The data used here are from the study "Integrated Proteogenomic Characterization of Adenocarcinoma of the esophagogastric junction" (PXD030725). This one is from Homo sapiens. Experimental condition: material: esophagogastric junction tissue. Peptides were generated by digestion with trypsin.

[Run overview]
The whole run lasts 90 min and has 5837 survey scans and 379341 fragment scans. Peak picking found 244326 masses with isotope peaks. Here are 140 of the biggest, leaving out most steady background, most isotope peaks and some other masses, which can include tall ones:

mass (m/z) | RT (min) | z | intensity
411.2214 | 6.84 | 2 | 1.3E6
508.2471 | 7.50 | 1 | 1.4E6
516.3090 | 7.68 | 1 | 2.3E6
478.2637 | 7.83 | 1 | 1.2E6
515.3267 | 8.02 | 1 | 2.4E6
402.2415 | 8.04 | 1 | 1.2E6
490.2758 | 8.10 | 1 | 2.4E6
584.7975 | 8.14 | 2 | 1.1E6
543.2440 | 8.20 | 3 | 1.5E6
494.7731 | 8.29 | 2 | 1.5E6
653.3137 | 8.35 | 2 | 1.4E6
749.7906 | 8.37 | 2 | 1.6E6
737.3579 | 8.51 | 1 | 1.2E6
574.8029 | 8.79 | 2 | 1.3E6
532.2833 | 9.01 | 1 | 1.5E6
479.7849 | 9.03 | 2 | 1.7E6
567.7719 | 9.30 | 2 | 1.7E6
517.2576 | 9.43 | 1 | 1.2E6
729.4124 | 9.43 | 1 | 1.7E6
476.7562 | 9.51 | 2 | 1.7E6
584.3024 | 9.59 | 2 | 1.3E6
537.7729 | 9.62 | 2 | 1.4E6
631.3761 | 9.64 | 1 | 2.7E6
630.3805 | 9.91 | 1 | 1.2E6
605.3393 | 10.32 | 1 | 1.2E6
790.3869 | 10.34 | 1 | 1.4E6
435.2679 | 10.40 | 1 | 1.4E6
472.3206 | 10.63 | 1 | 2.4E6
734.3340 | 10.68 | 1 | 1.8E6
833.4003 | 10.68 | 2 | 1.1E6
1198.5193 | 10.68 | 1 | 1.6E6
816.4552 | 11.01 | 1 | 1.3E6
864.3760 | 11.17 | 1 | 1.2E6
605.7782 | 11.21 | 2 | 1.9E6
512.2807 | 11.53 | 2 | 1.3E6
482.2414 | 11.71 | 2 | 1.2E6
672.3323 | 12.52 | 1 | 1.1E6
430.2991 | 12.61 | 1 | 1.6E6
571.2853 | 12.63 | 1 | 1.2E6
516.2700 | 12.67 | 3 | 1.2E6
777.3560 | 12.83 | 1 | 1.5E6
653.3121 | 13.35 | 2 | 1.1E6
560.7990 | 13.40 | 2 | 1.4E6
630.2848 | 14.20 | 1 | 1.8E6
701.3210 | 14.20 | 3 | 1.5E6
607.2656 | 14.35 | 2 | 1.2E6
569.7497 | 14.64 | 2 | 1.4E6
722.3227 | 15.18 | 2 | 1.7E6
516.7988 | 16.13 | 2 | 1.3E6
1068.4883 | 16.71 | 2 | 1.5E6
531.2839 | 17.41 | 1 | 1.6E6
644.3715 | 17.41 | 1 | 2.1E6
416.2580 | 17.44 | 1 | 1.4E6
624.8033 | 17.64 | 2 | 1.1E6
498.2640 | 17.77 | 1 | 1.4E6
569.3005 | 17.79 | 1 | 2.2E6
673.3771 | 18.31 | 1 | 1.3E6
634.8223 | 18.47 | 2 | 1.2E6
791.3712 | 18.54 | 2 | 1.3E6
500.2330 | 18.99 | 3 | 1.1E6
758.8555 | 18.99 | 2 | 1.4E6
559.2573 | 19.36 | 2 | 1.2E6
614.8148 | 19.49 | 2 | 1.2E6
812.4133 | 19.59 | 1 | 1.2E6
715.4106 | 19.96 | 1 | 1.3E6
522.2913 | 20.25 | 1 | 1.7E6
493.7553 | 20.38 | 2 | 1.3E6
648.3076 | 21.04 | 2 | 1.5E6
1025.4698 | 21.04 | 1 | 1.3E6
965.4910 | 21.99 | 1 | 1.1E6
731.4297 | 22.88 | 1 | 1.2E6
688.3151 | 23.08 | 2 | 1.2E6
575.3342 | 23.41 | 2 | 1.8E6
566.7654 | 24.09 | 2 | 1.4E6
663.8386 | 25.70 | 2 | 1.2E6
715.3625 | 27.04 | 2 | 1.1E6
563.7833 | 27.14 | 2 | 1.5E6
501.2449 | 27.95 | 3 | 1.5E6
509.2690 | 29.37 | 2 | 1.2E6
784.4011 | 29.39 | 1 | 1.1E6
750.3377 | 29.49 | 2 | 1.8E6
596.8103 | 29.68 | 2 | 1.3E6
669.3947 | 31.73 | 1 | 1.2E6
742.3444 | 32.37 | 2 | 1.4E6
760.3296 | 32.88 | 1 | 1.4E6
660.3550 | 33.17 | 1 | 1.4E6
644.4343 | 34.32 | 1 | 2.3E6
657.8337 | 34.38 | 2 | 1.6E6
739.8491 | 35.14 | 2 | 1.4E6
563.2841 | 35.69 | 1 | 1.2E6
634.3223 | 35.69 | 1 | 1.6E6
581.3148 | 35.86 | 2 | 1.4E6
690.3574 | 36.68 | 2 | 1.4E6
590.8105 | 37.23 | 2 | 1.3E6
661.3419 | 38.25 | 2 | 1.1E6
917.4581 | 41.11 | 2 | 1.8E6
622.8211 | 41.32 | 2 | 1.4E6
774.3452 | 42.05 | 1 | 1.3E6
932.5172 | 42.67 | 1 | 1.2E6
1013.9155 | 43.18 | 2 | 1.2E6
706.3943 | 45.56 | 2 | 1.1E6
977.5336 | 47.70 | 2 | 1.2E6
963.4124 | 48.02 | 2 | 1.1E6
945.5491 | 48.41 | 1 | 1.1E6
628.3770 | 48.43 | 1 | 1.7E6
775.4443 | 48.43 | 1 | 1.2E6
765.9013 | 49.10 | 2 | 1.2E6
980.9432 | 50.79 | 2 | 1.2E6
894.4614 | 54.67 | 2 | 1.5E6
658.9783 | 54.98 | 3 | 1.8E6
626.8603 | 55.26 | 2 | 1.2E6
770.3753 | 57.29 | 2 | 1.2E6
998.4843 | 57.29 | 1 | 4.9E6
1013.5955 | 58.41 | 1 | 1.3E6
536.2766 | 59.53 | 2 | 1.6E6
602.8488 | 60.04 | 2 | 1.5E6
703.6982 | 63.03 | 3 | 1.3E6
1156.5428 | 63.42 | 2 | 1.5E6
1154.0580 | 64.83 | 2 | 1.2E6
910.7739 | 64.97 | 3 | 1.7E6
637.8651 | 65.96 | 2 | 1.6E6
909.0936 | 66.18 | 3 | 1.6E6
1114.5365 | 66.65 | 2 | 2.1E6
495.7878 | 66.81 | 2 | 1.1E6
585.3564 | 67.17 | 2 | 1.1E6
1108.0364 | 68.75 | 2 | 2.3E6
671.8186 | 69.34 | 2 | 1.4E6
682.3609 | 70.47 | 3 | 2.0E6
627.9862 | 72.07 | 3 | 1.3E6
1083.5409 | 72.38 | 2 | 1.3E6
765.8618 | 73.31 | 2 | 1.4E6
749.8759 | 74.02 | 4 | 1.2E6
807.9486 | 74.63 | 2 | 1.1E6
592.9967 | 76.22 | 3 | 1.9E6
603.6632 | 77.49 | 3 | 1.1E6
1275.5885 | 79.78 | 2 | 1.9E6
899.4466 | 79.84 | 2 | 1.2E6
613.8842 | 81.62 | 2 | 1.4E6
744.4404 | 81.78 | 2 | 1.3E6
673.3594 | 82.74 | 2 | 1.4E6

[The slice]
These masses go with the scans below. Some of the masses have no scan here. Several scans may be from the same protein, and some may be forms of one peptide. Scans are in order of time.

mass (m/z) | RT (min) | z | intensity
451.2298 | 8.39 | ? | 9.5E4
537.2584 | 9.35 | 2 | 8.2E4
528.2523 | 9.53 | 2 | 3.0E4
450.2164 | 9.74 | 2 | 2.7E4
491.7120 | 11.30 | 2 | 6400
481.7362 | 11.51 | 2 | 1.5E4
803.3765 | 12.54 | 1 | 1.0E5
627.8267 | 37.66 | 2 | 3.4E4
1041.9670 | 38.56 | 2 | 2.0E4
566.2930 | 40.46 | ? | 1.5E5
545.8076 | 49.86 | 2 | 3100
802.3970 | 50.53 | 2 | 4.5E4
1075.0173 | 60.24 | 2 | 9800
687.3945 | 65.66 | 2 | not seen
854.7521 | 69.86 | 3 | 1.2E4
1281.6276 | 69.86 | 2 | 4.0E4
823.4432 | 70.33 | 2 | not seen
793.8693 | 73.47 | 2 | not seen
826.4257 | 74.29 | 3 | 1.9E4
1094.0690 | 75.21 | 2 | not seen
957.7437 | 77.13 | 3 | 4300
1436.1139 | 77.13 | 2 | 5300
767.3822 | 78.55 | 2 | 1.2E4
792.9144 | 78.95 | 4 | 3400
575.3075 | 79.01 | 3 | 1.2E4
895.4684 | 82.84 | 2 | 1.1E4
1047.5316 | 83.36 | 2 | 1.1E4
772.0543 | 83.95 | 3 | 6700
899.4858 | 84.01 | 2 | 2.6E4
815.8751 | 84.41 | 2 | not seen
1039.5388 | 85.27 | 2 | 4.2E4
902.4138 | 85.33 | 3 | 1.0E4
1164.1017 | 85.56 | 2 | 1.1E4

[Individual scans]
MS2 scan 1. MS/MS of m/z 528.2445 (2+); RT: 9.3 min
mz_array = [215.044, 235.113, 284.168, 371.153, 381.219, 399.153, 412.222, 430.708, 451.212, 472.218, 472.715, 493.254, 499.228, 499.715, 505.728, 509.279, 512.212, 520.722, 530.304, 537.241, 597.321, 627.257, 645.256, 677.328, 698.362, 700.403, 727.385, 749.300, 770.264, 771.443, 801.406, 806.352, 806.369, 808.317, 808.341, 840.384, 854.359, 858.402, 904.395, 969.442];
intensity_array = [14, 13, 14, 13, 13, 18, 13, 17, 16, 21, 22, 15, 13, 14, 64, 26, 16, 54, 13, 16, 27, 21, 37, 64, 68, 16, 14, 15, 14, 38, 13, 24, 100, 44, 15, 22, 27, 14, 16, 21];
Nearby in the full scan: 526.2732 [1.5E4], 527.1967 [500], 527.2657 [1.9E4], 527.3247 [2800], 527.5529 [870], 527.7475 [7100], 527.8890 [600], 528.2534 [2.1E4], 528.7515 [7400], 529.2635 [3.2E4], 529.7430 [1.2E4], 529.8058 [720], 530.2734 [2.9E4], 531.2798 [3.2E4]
Match: NT[-18.0106]C[+57.0215]TSVYTK (prob. 85%)
Matched peaks:
| m/z | ion |
|---|---|
| 597.321 | y5 |
| 698.362 | y6 +T |
| 858.402 | y7 +C[+57.0215] |
| 645.256 | b6 |
| 808.341 | b7 +Y |
| 840.384 | y7-H2O |
| 627.257 | b6-H2O |

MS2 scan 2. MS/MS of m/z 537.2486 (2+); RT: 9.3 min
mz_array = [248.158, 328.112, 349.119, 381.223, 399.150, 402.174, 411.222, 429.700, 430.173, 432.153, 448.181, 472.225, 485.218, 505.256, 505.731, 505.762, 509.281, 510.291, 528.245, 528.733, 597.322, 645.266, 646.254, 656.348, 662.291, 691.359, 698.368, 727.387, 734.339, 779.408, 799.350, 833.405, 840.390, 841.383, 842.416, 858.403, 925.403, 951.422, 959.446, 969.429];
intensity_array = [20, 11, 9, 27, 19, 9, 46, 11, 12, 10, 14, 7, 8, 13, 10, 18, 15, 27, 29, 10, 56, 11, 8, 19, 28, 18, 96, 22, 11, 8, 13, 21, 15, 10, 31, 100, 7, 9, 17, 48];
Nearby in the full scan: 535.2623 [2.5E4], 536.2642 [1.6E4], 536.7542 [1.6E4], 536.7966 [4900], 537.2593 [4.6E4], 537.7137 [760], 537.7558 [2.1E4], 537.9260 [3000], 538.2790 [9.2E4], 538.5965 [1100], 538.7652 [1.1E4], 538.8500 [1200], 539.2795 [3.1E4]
Compared with scan 1, the neutral mass is about 18.01 Da heavier. Shared peaks include that scan's y5, y6 and y7.
Match: NTC[+57.0215]TSVYTK (prob. 99%)
Matched peaks:
| m/z | ion |
|---|---|
| 248.158 | y2 +TK |
| 411.222 | y3 +Y |
| 510.291 | y4 +V |
| 597.322 | y5 +S |
| 698.368 | y6 +T |
| 858.403 | y7 +C[+57.0215] |
| 429.700 | y7++ |
| 959.446 | y8 +T |
| 840.390 | y7-H2O |
| 841.383 | y7-NH3 |
| 645.266 | b6-H2O |
| 646.254 | b6-NH3 |
| 528.245 | precursor-H2O++ |
| 528.733 | precursor-NH3++ |
| 349.119 | C[+57.0215]TS internal |
| 448.181 | C[+57.0215]TSV internal |
Probably co-isolated: ETDAFQPHK (2+, m/z 536.75): y3 381.223, y4 509.281, y5 656.348, y6 727.387, y7 842.416

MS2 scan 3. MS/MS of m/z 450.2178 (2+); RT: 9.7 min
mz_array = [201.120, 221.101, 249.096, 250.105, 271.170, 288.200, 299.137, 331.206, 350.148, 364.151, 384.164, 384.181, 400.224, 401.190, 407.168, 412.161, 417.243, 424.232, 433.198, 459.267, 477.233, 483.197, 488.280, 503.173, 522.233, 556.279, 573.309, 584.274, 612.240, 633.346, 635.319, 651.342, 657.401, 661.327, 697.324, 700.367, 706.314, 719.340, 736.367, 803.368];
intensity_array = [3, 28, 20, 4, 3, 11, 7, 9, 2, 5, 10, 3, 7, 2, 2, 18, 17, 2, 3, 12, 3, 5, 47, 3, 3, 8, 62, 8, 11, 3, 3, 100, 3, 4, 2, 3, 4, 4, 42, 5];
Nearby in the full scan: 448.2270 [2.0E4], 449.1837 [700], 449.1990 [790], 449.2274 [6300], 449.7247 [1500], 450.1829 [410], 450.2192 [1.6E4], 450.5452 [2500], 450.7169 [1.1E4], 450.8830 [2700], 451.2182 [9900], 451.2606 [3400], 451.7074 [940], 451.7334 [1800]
Match: [-18.0106]-EHYAELR (prob. 40%)
Matched peaks:
| m/z | ion |
|---|---|
| 288.200 | y2 +LR |
| 417.243 | y3 +E |
| 488.280 | y4 +A |
| 651.342 | y5 +Y |
| 249.096 | b2 +[-18.0106]-EH |
| 412.161 | b3 +Y |
| 483.197 | b4 +A |
| 612.240 | b5 +E |
| 221.101 | a2 |
| 384.164 | a3 |
| 477.233 | YAEL internal |

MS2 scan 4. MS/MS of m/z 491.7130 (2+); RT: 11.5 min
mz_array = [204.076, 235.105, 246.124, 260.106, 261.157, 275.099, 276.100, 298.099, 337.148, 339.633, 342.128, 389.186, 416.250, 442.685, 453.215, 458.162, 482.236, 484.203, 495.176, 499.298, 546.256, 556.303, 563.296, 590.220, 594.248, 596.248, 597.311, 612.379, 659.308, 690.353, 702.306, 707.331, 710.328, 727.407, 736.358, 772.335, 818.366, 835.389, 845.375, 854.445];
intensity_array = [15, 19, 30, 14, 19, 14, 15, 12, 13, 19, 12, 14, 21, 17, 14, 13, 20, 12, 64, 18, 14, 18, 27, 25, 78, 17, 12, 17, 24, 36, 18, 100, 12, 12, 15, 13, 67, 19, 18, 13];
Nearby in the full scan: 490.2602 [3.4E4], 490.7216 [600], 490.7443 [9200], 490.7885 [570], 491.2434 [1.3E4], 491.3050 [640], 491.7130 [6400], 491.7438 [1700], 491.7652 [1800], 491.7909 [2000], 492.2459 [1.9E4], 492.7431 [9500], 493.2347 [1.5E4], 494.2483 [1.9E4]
Match: M[+15.9949]QLVC[+57.0215]C[+57.0215]R (prob. 99%)
Matched peaks:
| m/z | ion |
|---|---|
| 495.176 | y3 +C[+57.0215]C[+57.0215]R |
| 594.248 | y4 +V |
| 707.331 | y5 +L |
| 835.389 | y6 +Q |
| 276.100 | b2 +M[+15.9949]Q |
| 389.186 | b3 +L |
| 818.366 | y6-NH3 |

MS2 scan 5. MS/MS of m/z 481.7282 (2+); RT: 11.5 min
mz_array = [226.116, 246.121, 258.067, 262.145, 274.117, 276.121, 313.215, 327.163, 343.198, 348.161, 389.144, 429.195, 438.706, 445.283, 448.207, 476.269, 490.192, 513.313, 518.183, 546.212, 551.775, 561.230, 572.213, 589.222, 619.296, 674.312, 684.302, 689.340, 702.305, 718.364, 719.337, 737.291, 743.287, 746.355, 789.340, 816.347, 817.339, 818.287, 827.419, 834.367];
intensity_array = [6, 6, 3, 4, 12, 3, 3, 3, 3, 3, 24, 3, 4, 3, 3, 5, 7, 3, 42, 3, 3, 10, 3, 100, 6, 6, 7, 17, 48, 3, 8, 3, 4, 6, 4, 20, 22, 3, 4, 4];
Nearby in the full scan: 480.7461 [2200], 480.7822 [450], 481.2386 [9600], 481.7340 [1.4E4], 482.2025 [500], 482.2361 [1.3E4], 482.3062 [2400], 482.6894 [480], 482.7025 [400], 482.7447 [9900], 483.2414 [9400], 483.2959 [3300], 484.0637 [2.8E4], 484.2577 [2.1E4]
Match: unidentified

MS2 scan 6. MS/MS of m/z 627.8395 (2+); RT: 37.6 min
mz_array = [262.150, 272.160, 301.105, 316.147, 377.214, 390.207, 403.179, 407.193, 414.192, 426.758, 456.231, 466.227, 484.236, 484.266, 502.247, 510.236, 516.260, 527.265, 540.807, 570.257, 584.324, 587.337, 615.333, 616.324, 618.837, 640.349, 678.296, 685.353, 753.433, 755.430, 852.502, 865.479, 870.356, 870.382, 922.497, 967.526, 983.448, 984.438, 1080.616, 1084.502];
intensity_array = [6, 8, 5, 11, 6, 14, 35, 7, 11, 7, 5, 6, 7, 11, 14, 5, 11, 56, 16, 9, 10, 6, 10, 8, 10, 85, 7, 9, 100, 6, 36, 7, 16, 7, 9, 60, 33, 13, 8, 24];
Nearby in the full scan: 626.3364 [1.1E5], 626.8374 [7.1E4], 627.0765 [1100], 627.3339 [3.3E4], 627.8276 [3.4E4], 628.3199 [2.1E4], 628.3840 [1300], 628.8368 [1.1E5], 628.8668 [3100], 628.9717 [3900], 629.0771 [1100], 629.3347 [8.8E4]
Match: SSIDVLLHQSR (prob. 99%)
Matched peaks:
| m/z | ion |
|---|---|
| 262.150 | y2 +SR |
| 390.207 | y3 +Q |
| 527.265 | y4 +H |
| 640.349 | y5 +L |
| 753.433 | y6 +L |
| 852.502 | y7 +V |
| 426.758 | y7++ |
| 967.526 | y8 +D |
| 484.266 | y8++ |
| 1080.616 | y9 +I |
| 540.807 | y9++ |
| 584.324 | y10++ +S |
| 403.179 | b4 |
| 502.247 | b5 +V |
| 615.333 | b6 +L |
| 865.479 | b8 +LH |
| 510.236 | y4-NH3 |
| 484.236 | b5-H2O |
| 587.337 | a6 |
| 618.837 | precursor-H2O++ |
| 316.147 | SID internal |

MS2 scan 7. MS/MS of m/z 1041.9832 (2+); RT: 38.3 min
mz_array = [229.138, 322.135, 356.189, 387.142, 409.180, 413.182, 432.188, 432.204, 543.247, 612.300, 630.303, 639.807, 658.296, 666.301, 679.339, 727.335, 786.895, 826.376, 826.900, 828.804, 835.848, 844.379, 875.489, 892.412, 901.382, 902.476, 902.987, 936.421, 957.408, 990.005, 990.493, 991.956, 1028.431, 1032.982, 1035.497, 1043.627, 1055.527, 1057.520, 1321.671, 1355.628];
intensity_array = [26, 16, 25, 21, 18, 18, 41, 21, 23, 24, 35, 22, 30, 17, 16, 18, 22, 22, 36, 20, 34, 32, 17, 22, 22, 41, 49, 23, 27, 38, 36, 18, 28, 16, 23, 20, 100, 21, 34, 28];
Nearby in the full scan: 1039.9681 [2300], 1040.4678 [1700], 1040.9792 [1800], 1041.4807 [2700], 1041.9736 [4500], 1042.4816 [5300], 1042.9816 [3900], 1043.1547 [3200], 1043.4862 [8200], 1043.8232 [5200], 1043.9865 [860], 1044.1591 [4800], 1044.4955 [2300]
Match: ATQMPEGGQGAPPM[+15.9949]YQLYK (prob. 60%)
Matched peaks:
| m/z | ion |
|---|---|
| 1055.527 | y8 |
| 432.188 | b4 |
| 658.296 | b6 +PE |
| 957.408 | b10 |
| 1028.431 | b11 +A |
| 844.379 | y6-NH3 |
| 1032.982 | precursor-H2O++ |
| 413.182 | APPM[+15.9949] internal |

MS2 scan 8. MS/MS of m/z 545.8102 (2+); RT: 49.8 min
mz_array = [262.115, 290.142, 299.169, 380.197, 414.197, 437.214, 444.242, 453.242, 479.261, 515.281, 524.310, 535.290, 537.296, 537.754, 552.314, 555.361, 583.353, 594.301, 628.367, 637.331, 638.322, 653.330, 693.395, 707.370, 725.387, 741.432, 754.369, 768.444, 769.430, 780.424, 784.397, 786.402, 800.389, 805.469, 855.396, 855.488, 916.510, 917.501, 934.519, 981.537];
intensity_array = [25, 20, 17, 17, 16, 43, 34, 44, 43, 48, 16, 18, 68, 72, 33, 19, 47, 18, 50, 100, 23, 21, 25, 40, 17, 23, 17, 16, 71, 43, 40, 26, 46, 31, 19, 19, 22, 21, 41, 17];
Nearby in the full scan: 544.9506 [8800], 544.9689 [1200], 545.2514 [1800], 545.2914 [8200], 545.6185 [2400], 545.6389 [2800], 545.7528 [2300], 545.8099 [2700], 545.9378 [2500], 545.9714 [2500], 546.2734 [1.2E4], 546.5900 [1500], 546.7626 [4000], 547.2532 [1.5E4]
Match: REIALWFR (prob. 99%)
Matched peaks:
| m/z | ion |
|---|---|
| 805.469 | y6 |
| 934.519 | y7 +E |
| 583.353 | b5 |
| 769.430 | b6 +W |
| 916.510 | b7 +F |
| 917.501 | y7-NH3 |
| 453.242 | b4-NH3 |
| 555.361 | a5 |
| 537.296 | precursor-NH3++ |

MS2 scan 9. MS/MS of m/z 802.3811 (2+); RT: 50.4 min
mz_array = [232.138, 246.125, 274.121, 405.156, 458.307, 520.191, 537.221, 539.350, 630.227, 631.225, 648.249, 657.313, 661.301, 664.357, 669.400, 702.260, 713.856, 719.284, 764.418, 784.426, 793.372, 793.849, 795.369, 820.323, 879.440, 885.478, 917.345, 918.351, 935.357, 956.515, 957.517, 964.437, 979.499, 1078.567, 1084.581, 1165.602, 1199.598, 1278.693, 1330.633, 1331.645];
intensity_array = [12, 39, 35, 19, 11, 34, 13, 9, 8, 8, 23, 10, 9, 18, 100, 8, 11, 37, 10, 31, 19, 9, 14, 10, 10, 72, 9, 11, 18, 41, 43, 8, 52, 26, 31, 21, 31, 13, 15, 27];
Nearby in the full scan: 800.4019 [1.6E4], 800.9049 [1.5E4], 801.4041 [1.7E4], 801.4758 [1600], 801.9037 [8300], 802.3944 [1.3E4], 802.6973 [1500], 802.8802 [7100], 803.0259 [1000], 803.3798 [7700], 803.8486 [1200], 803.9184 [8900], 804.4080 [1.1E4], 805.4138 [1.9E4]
Match: C[+57.0215]LMDQATDPNILGR (prob. 99%)
Matched peaks:
| m/z | ion |
|---|---|
| 232.138 | y2 +GR |
| 458.307 | y4 +IL |
| 669.400 | y6 +PN |
| 784.426 | y7 +D |
| 885.478 | y8 +T |
| 956.515 | y9 +A |
| 1084.581 | y10 +Q |
| 1199.598 | y11 +D |
| 1330.633 | y12 +M |
| 274.121 | b2 +C[+57.0215]L |
| 405.156 | b3 +M |
| 520.191 | b4 +D |
| 648.249 | b5 +Q |
| 719.284 | b6 +A |
| 820.323 | b7 +T |
| 935.357 | b8 +D |
| 657.313 | y12-NH3++ |
| 713.856 | y13-NH3++ |
| 630.227 | b5-H2O |
| 631.225 | b5-NH3 |
| 702.260 | b6-NH3 |
| 917.345 | b8-H2O |
| 246.125 | a2 |
| 793.372 | precursor-H2O++ |
| 957.517 | y9 isotope |

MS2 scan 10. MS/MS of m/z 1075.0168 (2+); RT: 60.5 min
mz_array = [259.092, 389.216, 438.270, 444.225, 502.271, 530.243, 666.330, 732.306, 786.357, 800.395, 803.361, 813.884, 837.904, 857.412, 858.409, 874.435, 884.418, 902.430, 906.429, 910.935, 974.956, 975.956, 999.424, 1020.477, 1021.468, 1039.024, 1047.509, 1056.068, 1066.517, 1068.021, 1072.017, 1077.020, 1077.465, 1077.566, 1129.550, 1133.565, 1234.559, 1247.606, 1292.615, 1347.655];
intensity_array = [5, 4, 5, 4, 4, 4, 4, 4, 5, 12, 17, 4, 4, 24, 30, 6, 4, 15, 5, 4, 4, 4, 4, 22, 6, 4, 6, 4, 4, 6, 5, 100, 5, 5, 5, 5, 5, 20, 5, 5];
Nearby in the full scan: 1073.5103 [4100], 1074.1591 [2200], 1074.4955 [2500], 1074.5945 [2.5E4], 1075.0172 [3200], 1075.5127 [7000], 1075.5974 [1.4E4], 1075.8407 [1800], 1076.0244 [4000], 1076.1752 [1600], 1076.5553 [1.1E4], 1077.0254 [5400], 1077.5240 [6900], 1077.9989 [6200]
Match: SIEELC[+57.0215]AVNLYGPDAQVDR (prob. 90%)
Matched peaks:
| m/z | ion |
|---|---|
| 389.216 | y3 +VDR |
| 800.395 | y7 |
| 857.412 | y8 +G |
| 1020.477 | y9 +Y |
| 1133.565 | y10 +L |
| 1247.606 | y11 +N |
| 974.956 | y17++ |
| 803.361 | b7 |
| 902.430 | b8 +V |
| 1129.550 | b10 +NL |
| 1292.615 | b11 +Y |
| 884.418 | b8-H2O |
| 874.435 | a8 |
| 1066.517 | precursor-NH3++ |
| 444.225 | LC[+57.0215]AV internal |

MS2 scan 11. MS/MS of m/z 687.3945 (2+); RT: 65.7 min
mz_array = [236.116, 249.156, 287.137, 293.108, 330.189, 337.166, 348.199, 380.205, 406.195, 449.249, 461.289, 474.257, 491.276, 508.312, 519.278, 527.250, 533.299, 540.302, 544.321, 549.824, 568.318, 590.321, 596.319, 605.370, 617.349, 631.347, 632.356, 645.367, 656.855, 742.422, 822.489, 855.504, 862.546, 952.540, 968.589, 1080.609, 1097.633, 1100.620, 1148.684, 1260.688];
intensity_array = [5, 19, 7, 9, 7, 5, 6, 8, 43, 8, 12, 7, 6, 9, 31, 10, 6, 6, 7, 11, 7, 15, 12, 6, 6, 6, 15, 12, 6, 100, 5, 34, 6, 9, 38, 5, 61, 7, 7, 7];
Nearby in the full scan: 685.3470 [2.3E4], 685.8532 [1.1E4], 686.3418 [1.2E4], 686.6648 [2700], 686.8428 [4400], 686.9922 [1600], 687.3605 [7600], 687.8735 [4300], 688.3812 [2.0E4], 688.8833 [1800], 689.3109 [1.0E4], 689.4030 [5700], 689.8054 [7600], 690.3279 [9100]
Match: IYELLPHITFK (prob. 99%)
Matched peaks:
| m/z | ion |
|---|---|
| 508.312 | y4 |
| 645.367 | y5 +H |
| 742.422 | y6 +P |
| 855.504 | y7 +L |
| 968.589 | y8 +L |
| 1097.633 | y9 +E |
| 1260.688 | y10 +Y |
| 406.195 | b3 +IYE |
| 519.278 | b4 +L |
| 632.356 | b5 +L |
| 1080.609 | b9 |
| 491.276 | y4-NH3 |
| 249.156 | a2 |
| 348.199 | LPH internal |
| 449.249 | PHIT internal |
| 596.319 | PHITF internal |

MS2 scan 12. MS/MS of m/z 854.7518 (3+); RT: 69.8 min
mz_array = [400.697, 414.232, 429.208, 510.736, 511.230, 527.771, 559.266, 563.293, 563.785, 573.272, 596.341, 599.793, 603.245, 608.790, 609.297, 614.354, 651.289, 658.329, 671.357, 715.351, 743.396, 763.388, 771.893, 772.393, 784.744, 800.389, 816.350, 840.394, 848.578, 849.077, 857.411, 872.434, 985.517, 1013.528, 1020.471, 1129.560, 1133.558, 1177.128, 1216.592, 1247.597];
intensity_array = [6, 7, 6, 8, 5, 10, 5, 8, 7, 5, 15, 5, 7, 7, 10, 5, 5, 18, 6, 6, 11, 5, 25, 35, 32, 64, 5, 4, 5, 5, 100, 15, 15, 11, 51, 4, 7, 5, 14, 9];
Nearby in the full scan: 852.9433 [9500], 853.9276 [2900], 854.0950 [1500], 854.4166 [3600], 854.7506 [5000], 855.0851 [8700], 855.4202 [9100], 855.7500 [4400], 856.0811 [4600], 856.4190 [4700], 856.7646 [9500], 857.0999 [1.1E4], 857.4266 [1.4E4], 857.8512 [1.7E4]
Compared with scan 10, the neutral mass is about 413.21 Da heavier. Shared peaks include scan 10's y7, y8, y9, y10 and y11. Shifted by that mass: that scan's b7 to 1216.592 (b11 here).
Match: ITAQSIEELC[+57.0215]AVNLYGPDAQVDR (prob. 99%)
Matched peaks:
| m/z | ion |
|---|---|
| 800.389 | y7 |
| 400.697 | y7++ |
| 857.411 | y8 +G |
| 429.208 | y8++ |
| 1020.471 | y9 +Y |
| 510.736 | y9++ |
| 1133.558 | y10 +L |
| 1247.597 | y11 +N |
| 414.232 | b4 |
| 614.354 | b6 +SI |
| 743.396 | b7 +E |
| 872.434 | b8 +E |
| 985.517 | b9 +L |
| 1216.592 | b11 +C[+57.0215]A |
| 596.341 | b6-H2O |
| 849.077 | precursor-NH3+++ |

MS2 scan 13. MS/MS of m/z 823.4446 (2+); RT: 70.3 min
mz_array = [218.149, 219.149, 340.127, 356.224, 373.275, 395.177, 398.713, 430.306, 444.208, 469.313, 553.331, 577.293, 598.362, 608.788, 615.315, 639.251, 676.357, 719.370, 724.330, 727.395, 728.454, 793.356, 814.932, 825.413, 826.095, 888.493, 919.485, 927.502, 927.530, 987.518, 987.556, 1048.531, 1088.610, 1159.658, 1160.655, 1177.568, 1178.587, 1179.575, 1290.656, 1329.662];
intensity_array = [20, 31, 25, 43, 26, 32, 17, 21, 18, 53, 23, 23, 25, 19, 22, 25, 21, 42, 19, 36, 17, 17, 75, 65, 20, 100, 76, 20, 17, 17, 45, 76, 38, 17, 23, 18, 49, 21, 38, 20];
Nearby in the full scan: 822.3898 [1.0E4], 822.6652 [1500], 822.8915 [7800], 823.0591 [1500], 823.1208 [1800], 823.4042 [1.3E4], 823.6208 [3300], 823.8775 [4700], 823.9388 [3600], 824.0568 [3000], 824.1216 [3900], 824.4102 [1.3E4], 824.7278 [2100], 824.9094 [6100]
Match: KNILEESLC[+57.0215]ELVAK (prob. 99%)
Matched peaks:
| m/z | ion |
|---|---|
| 218.149 | y2 +AK |
| 430.306 | y4 +LV |
| 719.370 | y6 +C[+57.0215]E |
| 919.485 | y8 +SL |
| 1048.531 | y9 +E |
| 1177.568 | y10 +E |
| 1290.656 | y11 +L |
| 356.224 | b3 +KNI |
| 469.313 | b4 +L |
| 598.362 | b5 +E |
| 727.395 | b6 +E |
| 927.502 | b8 +SL |
| 608.788 | b10++ +C[+57.0215]E |
| 1329.662 | b11 +L |
| 398.713 | b7-H2O++ |
| 814.932 | precursor-NH3++ |

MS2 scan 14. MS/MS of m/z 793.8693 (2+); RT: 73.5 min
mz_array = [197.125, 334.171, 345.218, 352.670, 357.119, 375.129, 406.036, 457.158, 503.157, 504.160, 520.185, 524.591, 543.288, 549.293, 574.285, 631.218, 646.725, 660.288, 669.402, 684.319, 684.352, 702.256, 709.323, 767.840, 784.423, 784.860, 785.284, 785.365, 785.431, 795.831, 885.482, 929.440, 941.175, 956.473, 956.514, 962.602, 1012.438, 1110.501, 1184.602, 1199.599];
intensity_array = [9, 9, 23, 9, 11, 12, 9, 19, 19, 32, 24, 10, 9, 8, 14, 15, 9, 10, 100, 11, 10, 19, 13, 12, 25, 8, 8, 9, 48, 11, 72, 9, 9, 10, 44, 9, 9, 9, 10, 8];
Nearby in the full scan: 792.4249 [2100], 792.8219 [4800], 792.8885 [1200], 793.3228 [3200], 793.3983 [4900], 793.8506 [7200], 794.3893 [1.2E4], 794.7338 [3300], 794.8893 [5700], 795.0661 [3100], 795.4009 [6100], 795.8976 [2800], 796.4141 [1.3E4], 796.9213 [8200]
Compared with scan 9, this peptide measures about 17.02 Da lighter. Shared peaks include scan 9's y6, y7, y8, y9 and y11. Shifted by that mass: scan 9's b4 to 503.157, b5 to 631.218, b6 to 702.256.
Match: C[+39.9949]LMDQATDPNILGR (prob. 70%)
Matched peaks:
| m/z | ion |
|---|---|
| 345.218 | y3 +LGR |
| 669.402 | y6 +PNI |
| 784.423 | y7 +D |
| 885.482 | y8 +T |
| 956.514 | y9 +A |
| 1199.599 | y11 +DQ |
| 503.157 | b4 |
| 631.218 | b5 +Q |
| 702.256 | b6 +A |
| 785.284 | b7-H2O |
| 784.860 | precursor-H2O++ |
| 375.129 | MDQ internal |
| 785.365 | precursor-H2O++ isotope |

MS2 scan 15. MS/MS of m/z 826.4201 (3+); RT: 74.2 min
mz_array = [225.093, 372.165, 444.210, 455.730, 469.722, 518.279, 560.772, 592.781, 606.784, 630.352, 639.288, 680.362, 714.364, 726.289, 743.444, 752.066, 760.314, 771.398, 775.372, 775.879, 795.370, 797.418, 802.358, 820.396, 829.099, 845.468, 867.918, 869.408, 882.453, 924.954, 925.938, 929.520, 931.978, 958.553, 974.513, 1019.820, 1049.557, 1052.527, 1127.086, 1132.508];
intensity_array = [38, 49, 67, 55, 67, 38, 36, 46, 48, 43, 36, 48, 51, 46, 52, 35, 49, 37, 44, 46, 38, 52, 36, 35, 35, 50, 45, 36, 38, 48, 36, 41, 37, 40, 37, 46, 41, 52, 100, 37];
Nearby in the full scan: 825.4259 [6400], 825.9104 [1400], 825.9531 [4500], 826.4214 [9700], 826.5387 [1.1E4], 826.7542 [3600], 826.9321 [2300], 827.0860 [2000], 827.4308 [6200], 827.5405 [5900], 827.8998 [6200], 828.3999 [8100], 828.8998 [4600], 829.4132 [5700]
Match: SHFASSHALIC[+57.0215]ISHWILGIGDR (prob. 90%)
Matched peaks:
| m/z | ion |
|---|---|
| 630.352 | y6 |
| 743.444 | y7 +I |
| 929.520 | y8 +W |
| 974.513 | y17++ |
| 1127.086 | y20++ +FAS |
| 372.165 | b3 +SHF |
| 469.722 | b9++ |
| 867.918 | b15++ |
| 1049.557 | y9-NH3 |

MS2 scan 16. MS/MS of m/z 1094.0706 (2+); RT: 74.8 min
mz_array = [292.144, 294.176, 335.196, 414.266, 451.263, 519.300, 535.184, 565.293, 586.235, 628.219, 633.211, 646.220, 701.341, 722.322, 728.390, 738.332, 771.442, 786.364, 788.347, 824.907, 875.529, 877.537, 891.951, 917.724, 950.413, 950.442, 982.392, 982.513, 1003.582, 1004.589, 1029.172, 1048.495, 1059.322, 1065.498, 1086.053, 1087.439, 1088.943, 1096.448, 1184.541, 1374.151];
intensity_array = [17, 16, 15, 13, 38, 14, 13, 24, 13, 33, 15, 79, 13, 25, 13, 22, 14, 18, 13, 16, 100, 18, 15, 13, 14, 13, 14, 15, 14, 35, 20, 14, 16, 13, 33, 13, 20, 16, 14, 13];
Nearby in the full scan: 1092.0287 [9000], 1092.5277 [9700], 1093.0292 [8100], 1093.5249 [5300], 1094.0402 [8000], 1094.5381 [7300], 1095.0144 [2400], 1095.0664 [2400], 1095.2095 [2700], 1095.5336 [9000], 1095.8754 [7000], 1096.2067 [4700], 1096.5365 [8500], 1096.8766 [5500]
Match: EGGGC[+57.0215]GQPSGILAQPTLLYLR (prob. 45%)
Matched peaks:
| m/z | ion |
|---|---|
| 451.263 | y3 +YLR |
| 875.529 | y7 |
| 1003.582 | y8 +Q |
| 771.442 | y14++ |
| 646.220 | b7 |
| 1184.541 | b13 |
| 628.219 | b7-H2O |
| 982.392 | b11-H2O |

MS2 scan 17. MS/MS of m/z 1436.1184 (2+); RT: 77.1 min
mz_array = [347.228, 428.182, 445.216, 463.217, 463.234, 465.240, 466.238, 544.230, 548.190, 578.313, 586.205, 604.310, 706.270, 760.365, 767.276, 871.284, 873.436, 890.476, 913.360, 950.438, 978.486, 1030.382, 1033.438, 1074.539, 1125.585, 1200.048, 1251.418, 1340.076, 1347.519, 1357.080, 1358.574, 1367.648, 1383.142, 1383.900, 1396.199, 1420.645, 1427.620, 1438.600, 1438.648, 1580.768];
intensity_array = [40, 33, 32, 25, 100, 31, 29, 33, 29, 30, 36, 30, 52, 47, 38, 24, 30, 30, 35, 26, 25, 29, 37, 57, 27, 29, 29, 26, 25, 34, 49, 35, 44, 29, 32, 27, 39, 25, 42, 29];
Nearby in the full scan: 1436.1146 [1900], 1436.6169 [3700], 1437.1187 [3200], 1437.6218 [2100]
Match: ASPDGYDC[+57.0215]YFDNVGGEFSNTVIGQMK (prob. 90%)
Matched peaks:
| m/z | ion |
|---|---|
| 463.234 | y4 |
| 890.476 | y8 |
| 1367.648 | y13 |
| 1580.768 | y15 +NV |
| 1357.080 | y24++ |
| 428.182 | b5 |
| 706.270 | b7 +YD |
| 873.436 | y8-NH3 |
| 1427.620 | precursor-NH3++ |

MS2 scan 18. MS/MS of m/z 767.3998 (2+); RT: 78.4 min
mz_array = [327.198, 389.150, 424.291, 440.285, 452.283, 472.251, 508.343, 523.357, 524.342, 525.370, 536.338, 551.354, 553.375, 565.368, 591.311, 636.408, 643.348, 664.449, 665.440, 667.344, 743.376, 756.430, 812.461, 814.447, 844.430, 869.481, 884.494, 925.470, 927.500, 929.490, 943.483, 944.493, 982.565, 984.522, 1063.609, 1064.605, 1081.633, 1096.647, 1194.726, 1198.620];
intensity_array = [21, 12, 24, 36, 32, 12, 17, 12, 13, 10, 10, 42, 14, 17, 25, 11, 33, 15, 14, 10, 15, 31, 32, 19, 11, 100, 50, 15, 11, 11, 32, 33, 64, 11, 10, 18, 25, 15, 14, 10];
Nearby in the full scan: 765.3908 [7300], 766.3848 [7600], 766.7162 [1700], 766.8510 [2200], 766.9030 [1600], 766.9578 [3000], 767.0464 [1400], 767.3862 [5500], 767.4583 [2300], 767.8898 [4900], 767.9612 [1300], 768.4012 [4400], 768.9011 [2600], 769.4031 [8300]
Match: VLVQTLC[+57.0215]EPASIGF (prob. 85%)
Matched peaks:
| m/z | ion |
|---|---|
| 591.311 | y6 |
| 440.285 | b4 |
| 814.447 | b7 +TLC[+57.0215] |
| 943.483 | b8 +E |
| 1198.620 | b11 +PAS |
| 636.408 | b6-H2O |
| 925.470 | b8-H2O |
| 944.493 | b8 isotope |

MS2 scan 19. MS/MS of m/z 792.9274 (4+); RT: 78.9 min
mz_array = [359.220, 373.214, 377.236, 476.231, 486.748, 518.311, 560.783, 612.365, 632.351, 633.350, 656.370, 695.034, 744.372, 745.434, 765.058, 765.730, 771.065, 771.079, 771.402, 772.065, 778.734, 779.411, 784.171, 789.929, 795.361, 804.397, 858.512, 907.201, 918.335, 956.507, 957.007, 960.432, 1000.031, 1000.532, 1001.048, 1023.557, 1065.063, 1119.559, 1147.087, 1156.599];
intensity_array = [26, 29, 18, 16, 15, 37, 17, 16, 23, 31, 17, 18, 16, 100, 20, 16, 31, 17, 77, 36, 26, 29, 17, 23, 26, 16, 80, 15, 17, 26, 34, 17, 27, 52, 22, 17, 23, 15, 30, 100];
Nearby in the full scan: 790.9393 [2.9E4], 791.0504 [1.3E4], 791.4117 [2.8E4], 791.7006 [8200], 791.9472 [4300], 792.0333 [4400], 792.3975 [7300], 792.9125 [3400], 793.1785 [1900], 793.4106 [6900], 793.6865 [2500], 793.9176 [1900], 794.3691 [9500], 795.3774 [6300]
Match: [+26.0157]-AGLLHNILPSQSTDLHHSVGTELLSLVYK (prob. 30%)
Matched peaks:
| m/z | ion |
|---|---|
| 956.507 | y17++ |
| 1000.031 | y18++ +S |
| 771.065 | y21+++ +PSQ |
| 518.311 | b5 |
| 632.351 | b6 +N |
| 745.434 | b7 +I |
| 373.214 | b7++ |
| 858.512 | b8 +L |
| 778.734 | b22+++ |
| 1147.087 | y21-H2O++ |
| 771.402 | y21+++ isotope |
| 957.007 | y17++ isotope |
| 1000.532 | y18++ isotope |

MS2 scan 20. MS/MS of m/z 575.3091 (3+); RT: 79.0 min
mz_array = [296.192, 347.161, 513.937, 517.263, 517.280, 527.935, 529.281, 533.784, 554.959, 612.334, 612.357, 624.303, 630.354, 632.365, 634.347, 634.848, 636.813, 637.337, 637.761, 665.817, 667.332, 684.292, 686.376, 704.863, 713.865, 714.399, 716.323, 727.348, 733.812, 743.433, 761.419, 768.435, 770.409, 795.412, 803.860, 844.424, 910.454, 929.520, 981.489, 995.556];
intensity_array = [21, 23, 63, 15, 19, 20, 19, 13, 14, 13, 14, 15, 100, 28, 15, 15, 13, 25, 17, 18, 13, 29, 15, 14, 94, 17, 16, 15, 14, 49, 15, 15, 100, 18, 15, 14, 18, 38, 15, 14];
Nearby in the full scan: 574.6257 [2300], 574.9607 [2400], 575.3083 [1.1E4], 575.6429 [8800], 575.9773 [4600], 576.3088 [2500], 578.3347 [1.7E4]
Relative to scan 15, the neutral mass is about 753.33 Da lighter. The peaks in common include that scan's y6, y7 and y8.
Match: ALIC[+57.0215]ISHWILGIGDR (prob. 99%)
Matched peaks:
| m/z | ion |
|---|---|
| 347.161 | y3 +GDR |
| 517.280 | y5 +GI |
| 630.354 | y6 +L |
| 743.433 | y7 +I |
| 929.520 | y8 +W |
| 533.784 | y9++ +H |
| 713.865 | y12++ +C[+57.0215]IS |
| 770.409 | y13++ +I |
| 513.937 | y13+++ |
| 795.412 | b7 |
| 981.489 | b8 +W |
| 612.357 | y6-H2O |
| 704.863 | y12-H2O++ |
| 761.419 | y13-H2O++ |

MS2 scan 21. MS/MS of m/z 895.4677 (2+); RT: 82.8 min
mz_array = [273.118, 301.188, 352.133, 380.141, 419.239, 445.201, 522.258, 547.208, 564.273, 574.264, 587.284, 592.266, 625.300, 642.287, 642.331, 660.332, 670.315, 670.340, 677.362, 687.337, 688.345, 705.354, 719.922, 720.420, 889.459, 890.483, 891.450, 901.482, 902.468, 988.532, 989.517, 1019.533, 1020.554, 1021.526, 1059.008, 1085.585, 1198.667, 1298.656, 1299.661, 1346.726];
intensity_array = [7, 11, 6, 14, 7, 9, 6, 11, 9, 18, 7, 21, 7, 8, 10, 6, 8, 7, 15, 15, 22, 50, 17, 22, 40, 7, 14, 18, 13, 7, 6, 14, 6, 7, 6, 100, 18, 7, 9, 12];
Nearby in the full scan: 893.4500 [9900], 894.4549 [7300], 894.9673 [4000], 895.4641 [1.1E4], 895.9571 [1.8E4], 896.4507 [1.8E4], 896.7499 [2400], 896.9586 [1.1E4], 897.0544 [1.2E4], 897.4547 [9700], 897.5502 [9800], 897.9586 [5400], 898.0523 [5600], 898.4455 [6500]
Match: GSATQFLPVPELMPFR (prob. 90%)
Matched peaks:
| m/z | ion |
|---|---|
| 419.239 | y3 +PFR |
| 889.459 | y7 |
| 988.532 | y8 +V |
| 1085.585 | y9 +P |
| 1198.667 | y10 +L |
| 445.201 | b5 |
| 592.266 | b6 +F |
| 705.354 | b7 +L |
| 901.482 | b9 +PV |
| 574.264 | b6-H2O |
| 687.337 | b7-H2O |
| 564.273 | a6 |
| 677.362 | a7 |

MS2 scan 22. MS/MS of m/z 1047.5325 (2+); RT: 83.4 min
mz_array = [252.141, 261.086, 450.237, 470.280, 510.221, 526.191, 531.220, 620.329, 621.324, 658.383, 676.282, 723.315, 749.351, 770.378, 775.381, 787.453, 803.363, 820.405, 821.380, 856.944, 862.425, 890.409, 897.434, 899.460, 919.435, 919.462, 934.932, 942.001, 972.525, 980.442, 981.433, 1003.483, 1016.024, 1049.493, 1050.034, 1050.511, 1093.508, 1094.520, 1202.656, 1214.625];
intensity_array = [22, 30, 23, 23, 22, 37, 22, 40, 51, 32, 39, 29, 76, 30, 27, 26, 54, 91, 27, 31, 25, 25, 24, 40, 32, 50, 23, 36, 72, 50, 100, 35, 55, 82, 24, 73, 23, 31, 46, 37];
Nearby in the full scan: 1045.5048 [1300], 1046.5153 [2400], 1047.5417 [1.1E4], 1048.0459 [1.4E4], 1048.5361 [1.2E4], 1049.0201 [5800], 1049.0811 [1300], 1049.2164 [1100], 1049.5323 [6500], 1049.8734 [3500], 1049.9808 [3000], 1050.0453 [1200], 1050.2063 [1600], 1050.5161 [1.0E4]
Match: YM[+15.9949]ASGPVVAMVWQGLDVVR (prob. 80%) / YMASGPVVAM[+15.9949]VWQGLDVVR (prob. 10%)
Matched peaks (top candidate):
| m/z | ion |
|---|---|
| 658.383 | y6 |
| 972.525 | y8 +WQ |
| 1202.656 | y10 +MV |
| 856.944 | y16++ |
| 526.191 | b5 |
| 821.380 | b8 +PVV |
| 470.280 | y4-H2O |
| 803.363 | b8-H2O |

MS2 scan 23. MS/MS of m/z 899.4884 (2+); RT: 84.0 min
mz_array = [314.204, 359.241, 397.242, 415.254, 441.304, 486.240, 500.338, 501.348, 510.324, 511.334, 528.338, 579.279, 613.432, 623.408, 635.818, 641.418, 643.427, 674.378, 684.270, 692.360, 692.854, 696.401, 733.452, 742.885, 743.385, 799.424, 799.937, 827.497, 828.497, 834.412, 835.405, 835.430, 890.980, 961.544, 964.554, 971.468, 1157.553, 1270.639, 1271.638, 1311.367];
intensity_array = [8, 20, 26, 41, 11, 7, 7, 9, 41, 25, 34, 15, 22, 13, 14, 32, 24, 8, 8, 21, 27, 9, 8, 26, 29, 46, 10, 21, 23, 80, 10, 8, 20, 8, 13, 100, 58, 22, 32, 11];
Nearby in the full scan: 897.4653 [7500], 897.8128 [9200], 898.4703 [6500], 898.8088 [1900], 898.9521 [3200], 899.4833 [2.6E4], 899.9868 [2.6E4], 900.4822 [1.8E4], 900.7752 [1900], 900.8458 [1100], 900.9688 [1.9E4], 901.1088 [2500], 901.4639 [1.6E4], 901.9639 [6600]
Match: SLLTLLWHC[+57.0215]SLDALR (prob. 99%)
Matched peaks:
| m/z | ion |
|---|---|
| 359.241 | y3 +ALR |
| 674.378 | y6 +SLD |
| 834.412 | y7 +C[+57.0215] |
| 971.468 | y8 +H |
| 486.240 | y8++ |
| 1157.553 | y9 +W |
| 579.279 | y9++ |
| 1270.639 | y10 +L |
| 635.818 | y10++ |
| 692.360 | y11++ +L |
| 742.885 | y12++ +T |
| 799.424 | y13++ +L |
| 314.204 | b3 +SLL |
| 415.254 | b4 +T |
| 528.338 | b5 +L |
| 641.418 | b6 +L |
| 827.497 | b7 +W |
| 964.554 | b8 +H |
| 397.242 | b4-H2O |
| 510.324 | b5-H2O |
| 623.408 | b6-H2O |
| 500.338 | a5 |
| 890.980 | precursor-NH3++ |
| 441.304 | LLTL internal |
| 743.385 | y12++ isotope |
| 1271.638 | y10 isotope |

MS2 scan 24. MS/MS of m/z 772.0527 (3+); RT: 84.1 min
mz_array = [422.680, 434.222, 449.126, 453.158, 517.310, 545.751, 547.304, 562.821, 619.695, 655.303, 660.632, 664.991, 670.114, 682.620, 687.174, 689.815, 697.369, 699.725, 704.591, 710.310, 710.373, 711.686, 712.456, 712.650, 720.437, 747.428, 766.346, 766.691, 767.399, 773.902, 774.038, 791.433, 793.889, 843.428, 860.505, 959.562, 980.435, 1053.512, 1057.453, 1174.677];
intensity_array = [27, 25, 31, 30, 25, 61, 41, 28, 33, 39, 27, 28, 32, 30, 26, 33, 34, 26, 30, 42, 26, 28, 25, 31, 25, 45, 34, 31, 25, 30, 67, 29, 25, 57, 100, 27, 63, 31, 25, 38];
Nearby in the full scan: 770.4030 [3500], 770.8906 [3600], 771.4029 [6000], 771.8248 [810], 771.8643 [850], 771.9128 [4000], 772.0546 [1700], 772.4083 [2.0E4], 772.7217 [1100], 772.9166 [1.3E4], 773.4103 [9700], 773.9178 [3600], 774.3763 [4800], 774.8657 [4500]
Match: TSHGSFPEVFTTYISLLADTK (prob. 75%)
Matched peaks:
| m/z | ion |
|---|---|
| 434.222 | y4 |
| 547.304 | y5 +L |
| 747.428 | y7 +SL |
| 860.505 | y8 +I |
| 562.821 | y10++ +TY |

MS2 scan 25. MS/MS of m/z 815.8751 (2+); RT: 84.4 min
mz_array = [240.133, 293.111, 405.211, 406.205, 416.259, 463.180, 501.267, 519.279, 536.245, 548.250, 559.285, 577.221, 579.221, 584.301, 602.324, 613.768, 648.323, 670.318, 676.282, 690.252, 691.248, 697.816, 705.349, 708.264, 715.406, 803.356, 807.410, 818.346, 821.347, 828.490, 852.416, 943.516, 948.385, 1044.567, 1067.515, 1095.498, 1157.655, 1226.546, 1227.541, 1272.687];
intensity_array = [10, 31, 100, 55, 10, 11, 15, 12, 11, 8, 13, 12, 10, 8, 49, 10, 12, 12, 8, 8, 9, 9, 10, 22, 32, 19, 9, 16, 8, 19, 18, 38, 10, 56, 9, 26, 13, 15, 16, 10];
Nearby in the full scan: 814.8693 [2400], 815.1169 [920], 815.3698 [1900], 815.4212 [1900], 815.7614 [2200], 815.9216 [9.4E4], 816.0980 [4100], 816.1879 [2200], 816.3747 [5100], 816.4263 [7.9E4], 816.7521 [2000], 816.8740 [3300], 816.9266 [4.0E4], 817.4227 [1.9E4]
Match: EYIIEGFENMPAAF (prob. 99%)
Matched peaks:
| m/z | ion |
|---|---|
| 405.211 | y4 |
| 536.245 | y5 +M |
| 293.111 | b2 +EY |
| 406.205 | b3 +I |
| 519.279 | b4 +I |
| 648.323 | b5 +E |
| 705.349 | b6 +G |
| 852.416 | b7 +F |
| 1095.498 | b9 +EN |
| 1226.546 | b10 +M |
| 501.267 | b4-H2O |
| 240.133 | PAA internal |
| 463.180 | EGFE internal |
| 1227.541 | b10 isotope |

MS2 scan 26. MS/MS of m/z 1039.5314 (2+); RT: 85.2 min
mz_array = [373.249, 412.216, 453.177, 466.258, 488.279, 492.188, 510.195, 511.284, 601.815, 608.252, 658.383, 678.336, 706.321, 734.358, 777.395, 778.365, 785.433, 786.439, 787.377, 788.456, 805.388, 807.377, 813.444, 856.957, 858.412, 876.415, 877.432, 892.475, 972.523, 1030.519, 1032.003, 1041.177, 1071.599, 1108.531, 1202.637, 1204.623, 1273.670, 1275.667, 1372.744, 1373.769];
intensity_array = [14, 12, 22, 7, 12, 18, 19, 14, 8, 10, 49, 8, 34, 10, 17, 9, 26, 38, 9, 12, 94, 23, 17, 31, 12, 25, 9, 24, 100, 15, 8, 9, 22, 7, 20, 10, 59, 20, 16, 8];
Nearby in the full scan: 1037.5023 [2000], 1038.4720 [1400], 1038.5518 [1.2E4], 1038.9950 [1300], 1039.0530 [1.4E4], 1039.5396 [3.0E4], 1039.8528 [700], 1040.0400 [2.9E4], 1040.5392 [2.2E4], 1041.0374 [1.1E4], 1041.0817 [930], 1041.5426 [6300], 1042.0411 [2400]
Match: YMASGPVVAMVWQGLDVVR (prob. 99%)
Matched peaks:
| m/z | ion |
|---|---|
| 373.249 | y3 +VVR |
| 488.279 | y4 +D |
| 658.383 | y6 +GL |
| 786.439 | y7 +Q |
| 972.523 | y8 +W |
| 1071.599 | y9 +V |
| 1202.637 | y10 +M |
| 601.815 | y10++ |
| 1273.670 | y11 +A |
| 1372.744 | y12 +V |
| 813.444 | y15++ +GPV |
| 856.957 | y16++ +S |
| 892.475 | y17++ +A |
| 453.177 | b4 |
| 510.195 | b5 +G |
| 706.321 | b7 +PV |
| 805.388 | b8 +V |
| 876.415 | b9 +A |
| 492.188 | b5-H2O |
| 787.377 | b8-H2O |
| 858.412 | b9-H2O |
| 777.395 | a8 |
| 1030.519 | precursor-H2O++ |

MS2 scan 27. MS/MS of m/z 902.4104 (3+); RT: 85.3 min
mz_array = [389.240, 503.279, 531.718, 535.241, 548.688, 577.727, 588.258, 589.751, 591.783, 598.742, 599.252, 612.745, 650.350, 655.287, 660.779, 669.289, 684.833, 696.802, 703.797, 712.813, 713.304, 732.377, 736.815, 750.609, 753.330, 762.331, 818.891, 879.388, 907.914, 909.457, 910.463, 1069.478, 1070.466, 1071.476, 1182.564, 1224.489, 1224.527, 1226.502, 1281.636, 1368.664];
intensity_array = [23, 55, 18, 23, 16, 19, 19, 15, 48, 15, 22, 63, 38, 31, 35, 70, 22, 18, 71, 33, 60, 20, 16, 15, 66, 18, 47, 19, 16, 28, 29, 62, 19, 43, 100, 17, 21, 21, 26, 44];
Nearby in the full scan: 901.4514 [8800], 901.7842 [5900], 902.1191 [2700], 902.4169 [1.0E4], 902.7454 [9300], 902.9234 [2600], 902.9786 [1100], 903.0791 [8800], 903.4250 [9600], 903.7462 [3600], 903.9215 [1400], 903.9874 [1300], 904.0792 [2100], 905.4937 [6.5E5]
Match: LYHC[+57.0215]AAYNC[+57.0215]AISVIC[+57.0215]C[+57.0215]VFNELK (prob. 90%)
Matched peaks:
| m/z | ion |
|---|---|
| 389.240 | y3 +ELK |
| 503.279 | y4 +N |
| 650.350 | y5 +F |
| 909.457 | y7 +C[+57.0215]V |
| 1069.478 | y8 +C[+57.0215] |
| 535.241 | y8++ |
| 1182.564 | y9 +I |
| 591.783 | y9++ |
| 1281.636 | y10 +V |
| 1368.664 | y11 +S |
| 684.833 | y11++ |
| 879.388 | b7 |
| 1224.489 | b10 +NC[+57.0215]A |
| 612.745 | b10++ |
| 669.289 | b11++ +I |
| 712.813 | b12++ +S |
| 762.331 | b13++ +V |
| 818.891 | b14++ +I |
| 732.377 | y12-H2O++ |
| 660.779 | b11-NH3++ |
| 703.797 | b12-H2O++ |
| 753.330 | b13-H2O++ |
| 910.463 | y7 isotope |

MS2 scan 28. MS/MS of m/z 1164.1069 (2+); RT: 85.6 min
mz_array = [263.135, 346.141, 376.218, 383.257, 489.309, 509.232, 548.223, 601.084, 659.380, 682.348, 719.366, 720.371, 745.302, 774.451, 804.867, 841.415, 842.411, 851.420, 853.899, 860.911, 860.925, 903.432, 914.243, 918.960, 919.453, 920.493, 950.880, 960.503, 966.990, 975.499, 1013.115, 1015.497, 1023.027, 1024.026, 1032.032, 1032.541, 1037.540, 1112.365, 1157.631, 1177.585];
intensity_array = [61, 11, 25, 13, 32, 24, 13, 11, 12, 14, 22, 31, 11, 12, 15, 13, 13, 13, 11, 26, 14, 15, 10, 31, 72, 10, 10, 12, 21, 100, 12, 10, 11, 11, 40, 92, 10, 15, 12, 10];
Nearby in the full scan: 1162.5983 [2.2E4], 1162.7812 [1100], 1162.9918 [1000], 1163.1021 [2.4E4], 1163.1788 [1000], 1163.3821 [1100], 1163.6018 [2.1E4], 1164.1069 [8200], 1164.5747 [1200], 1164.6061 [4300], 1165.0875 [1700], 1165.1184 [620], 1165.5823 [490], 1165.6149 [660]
Match: YVMERKN[+0.9840]ILEESLC[+57.0215]ELVAK as its M+2 isotope (prob. 25%) / YVMERKNILEESLC[+57.0215]ELVAK as its M+3 isotope (prob. 25%)
Matched peaks (top candidate):
| m/z | ion |
|---|---|
| 719.366 | y6 |
| 1177.585 | y10 |
| 1032.032 | y17++ |
| 263.135 | b2 +YV |
| 1023.027 | y17-H2O++ |
| 720.371 | y6 isotope |
| 1032.541 | y17++ isotope |

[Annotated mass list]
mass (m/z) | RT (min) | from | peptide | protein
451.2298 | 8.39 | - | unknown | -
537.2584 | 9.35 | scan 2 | NTC[+57.0215]TSVYTK | PRKDC
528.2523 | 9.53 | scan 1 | NT[-18.0106]C[+57.0215]TSVYTK | PRKDC
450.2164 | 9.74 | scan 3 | [-18.0106]-EHYAELR (only a guess) | NME3, if the peptide is right
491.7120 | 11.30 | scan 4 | M[+15.9949]QLVC[+57.0215]C[+57.0215]R | PRKDC
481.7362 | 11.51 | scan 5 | unknown | -
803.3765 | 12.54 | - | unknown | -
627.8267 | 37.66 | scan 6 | SSIDVLLHQSR | PRKDC
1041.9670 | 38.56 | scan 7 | ATQMPEGGQGAPPM[+15.9949]YQLYK (uncertain) | PRKDC, if the peptide is right
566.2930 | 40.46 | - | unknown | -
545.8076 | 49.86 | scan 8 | REIALWFR | NME3
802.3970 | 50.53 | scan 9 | C[+57.0215]LMDQATDPNILGR | PRKDC
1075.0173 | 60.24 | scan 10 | SIEELC[+57.0215]AVNLYGPDAQVDR | PRKDC
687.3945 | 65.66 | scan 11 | IYELLPHITFK | EIF4E3
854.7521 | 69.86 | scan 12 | ITAQSIEELC[+57.0215]AVNLYGPDAQVDR | PRKDC
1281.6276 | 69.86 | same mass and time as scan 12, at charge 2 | ITAQSIEELC[+57.0215]AVNLYGPDAQVDR | PRKDC
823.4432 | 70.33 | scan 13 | KNILEESLC[+57.0215]ELVAK | PRKDC
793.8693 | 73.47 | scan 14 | C[+39.9949]LMDQATDPNILGR (uncertain) | PRKDC, if the peptide is right
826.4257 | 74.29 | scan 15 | SHFASSHALIC[+57.0215]ISHWILGIGDR | PRKDC
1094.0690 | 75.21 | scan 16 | EGGGC[+57.0215]GQPSGILAQPTLLYLR (only a guess) | PRKDC, if the peptide is right
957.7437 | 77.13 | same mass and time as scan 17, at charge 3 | ASPDGYDC[+57.0215]YFDNVGGEFSNTVIGQMK | PTGR1
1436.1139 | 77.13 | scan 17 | ASPDGYDC[+57.0215]YFDNVGGEFSNTVIGQMK | PTGR1
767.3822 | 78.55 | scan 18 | VLVQTLC[+57.0215]EPASIGF | PRKDC
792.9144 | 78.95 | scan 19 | [+26.0157]-AGLLHNILPSQSTDLHHSVGTELLSLVYK (only a guess) | PRKDC, if the peptide is right
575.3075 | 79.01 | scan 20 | ALIC[+57.0215]ISHWILGIGDR | PRKDC
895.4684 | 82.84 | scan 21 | GSATQFLPVPELMPFR | PRKDC
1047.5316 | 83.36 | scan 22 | YM[+15.9949]ASGPVVAMVWQGLDVVR (site uncertain) | NME3
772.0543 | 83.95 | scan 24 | TSHGSFPEVFTTYISLLADTK (uncertain) | PRKDC, if the peptide is right
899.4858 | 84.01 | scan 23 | SLLTLLWHC[+57.0215]SLDALR | PRKDC
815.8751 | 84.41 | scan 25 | EYIIEGFENMPAAF | PTGR1
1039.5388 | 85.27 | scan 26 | YMASGPVVAMVWQGLDVVR | NME3
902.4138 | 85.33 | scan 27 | LYHC[+57.0215]AAYNC[+57.0215]AISVIC[+57.0215]C[+57.0215]VFNELK | PRKDC
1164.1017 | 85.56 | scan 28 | YVMERKN[+0.9840]ILEESLC[+57.0215]ELVAK as its M+2 isotope (only a guess) | PRKDC, if the peptide is right

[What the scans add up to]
- Scans 1, 2, 4, 6, 9, 10, 12, 13, 15, 18, 20, 21, 23 and 27: 13 peptides of DNA-dependent protein kinase catalytic subunit (PRKDC, P78527). These scans cover residues 109-117, 453-459, 1371-1384, 1423-1445, 1823-1837, 1939-1960, 2334-2347, 3115-3125, 3902-3923, 3947-3962 and 4106-4119 of its 4128 residues. Scans 7, 14, 16, 19, 24 and 28 may belong here too.
- Scans 8, 22 and 26: 2 peptides of Nucleoside diphosphate kinase 3 (NME3, Q13232). These scans cover residues 84-102 and 145-152 of its 169 residues. Scan 3 may belong here too.
- Scans 17 and 25: 2 peptides of Prostaglandin reductase 1 (PTGR1, Q14914). These scans cover residues 206-231 and 300-313 of its 329 residues.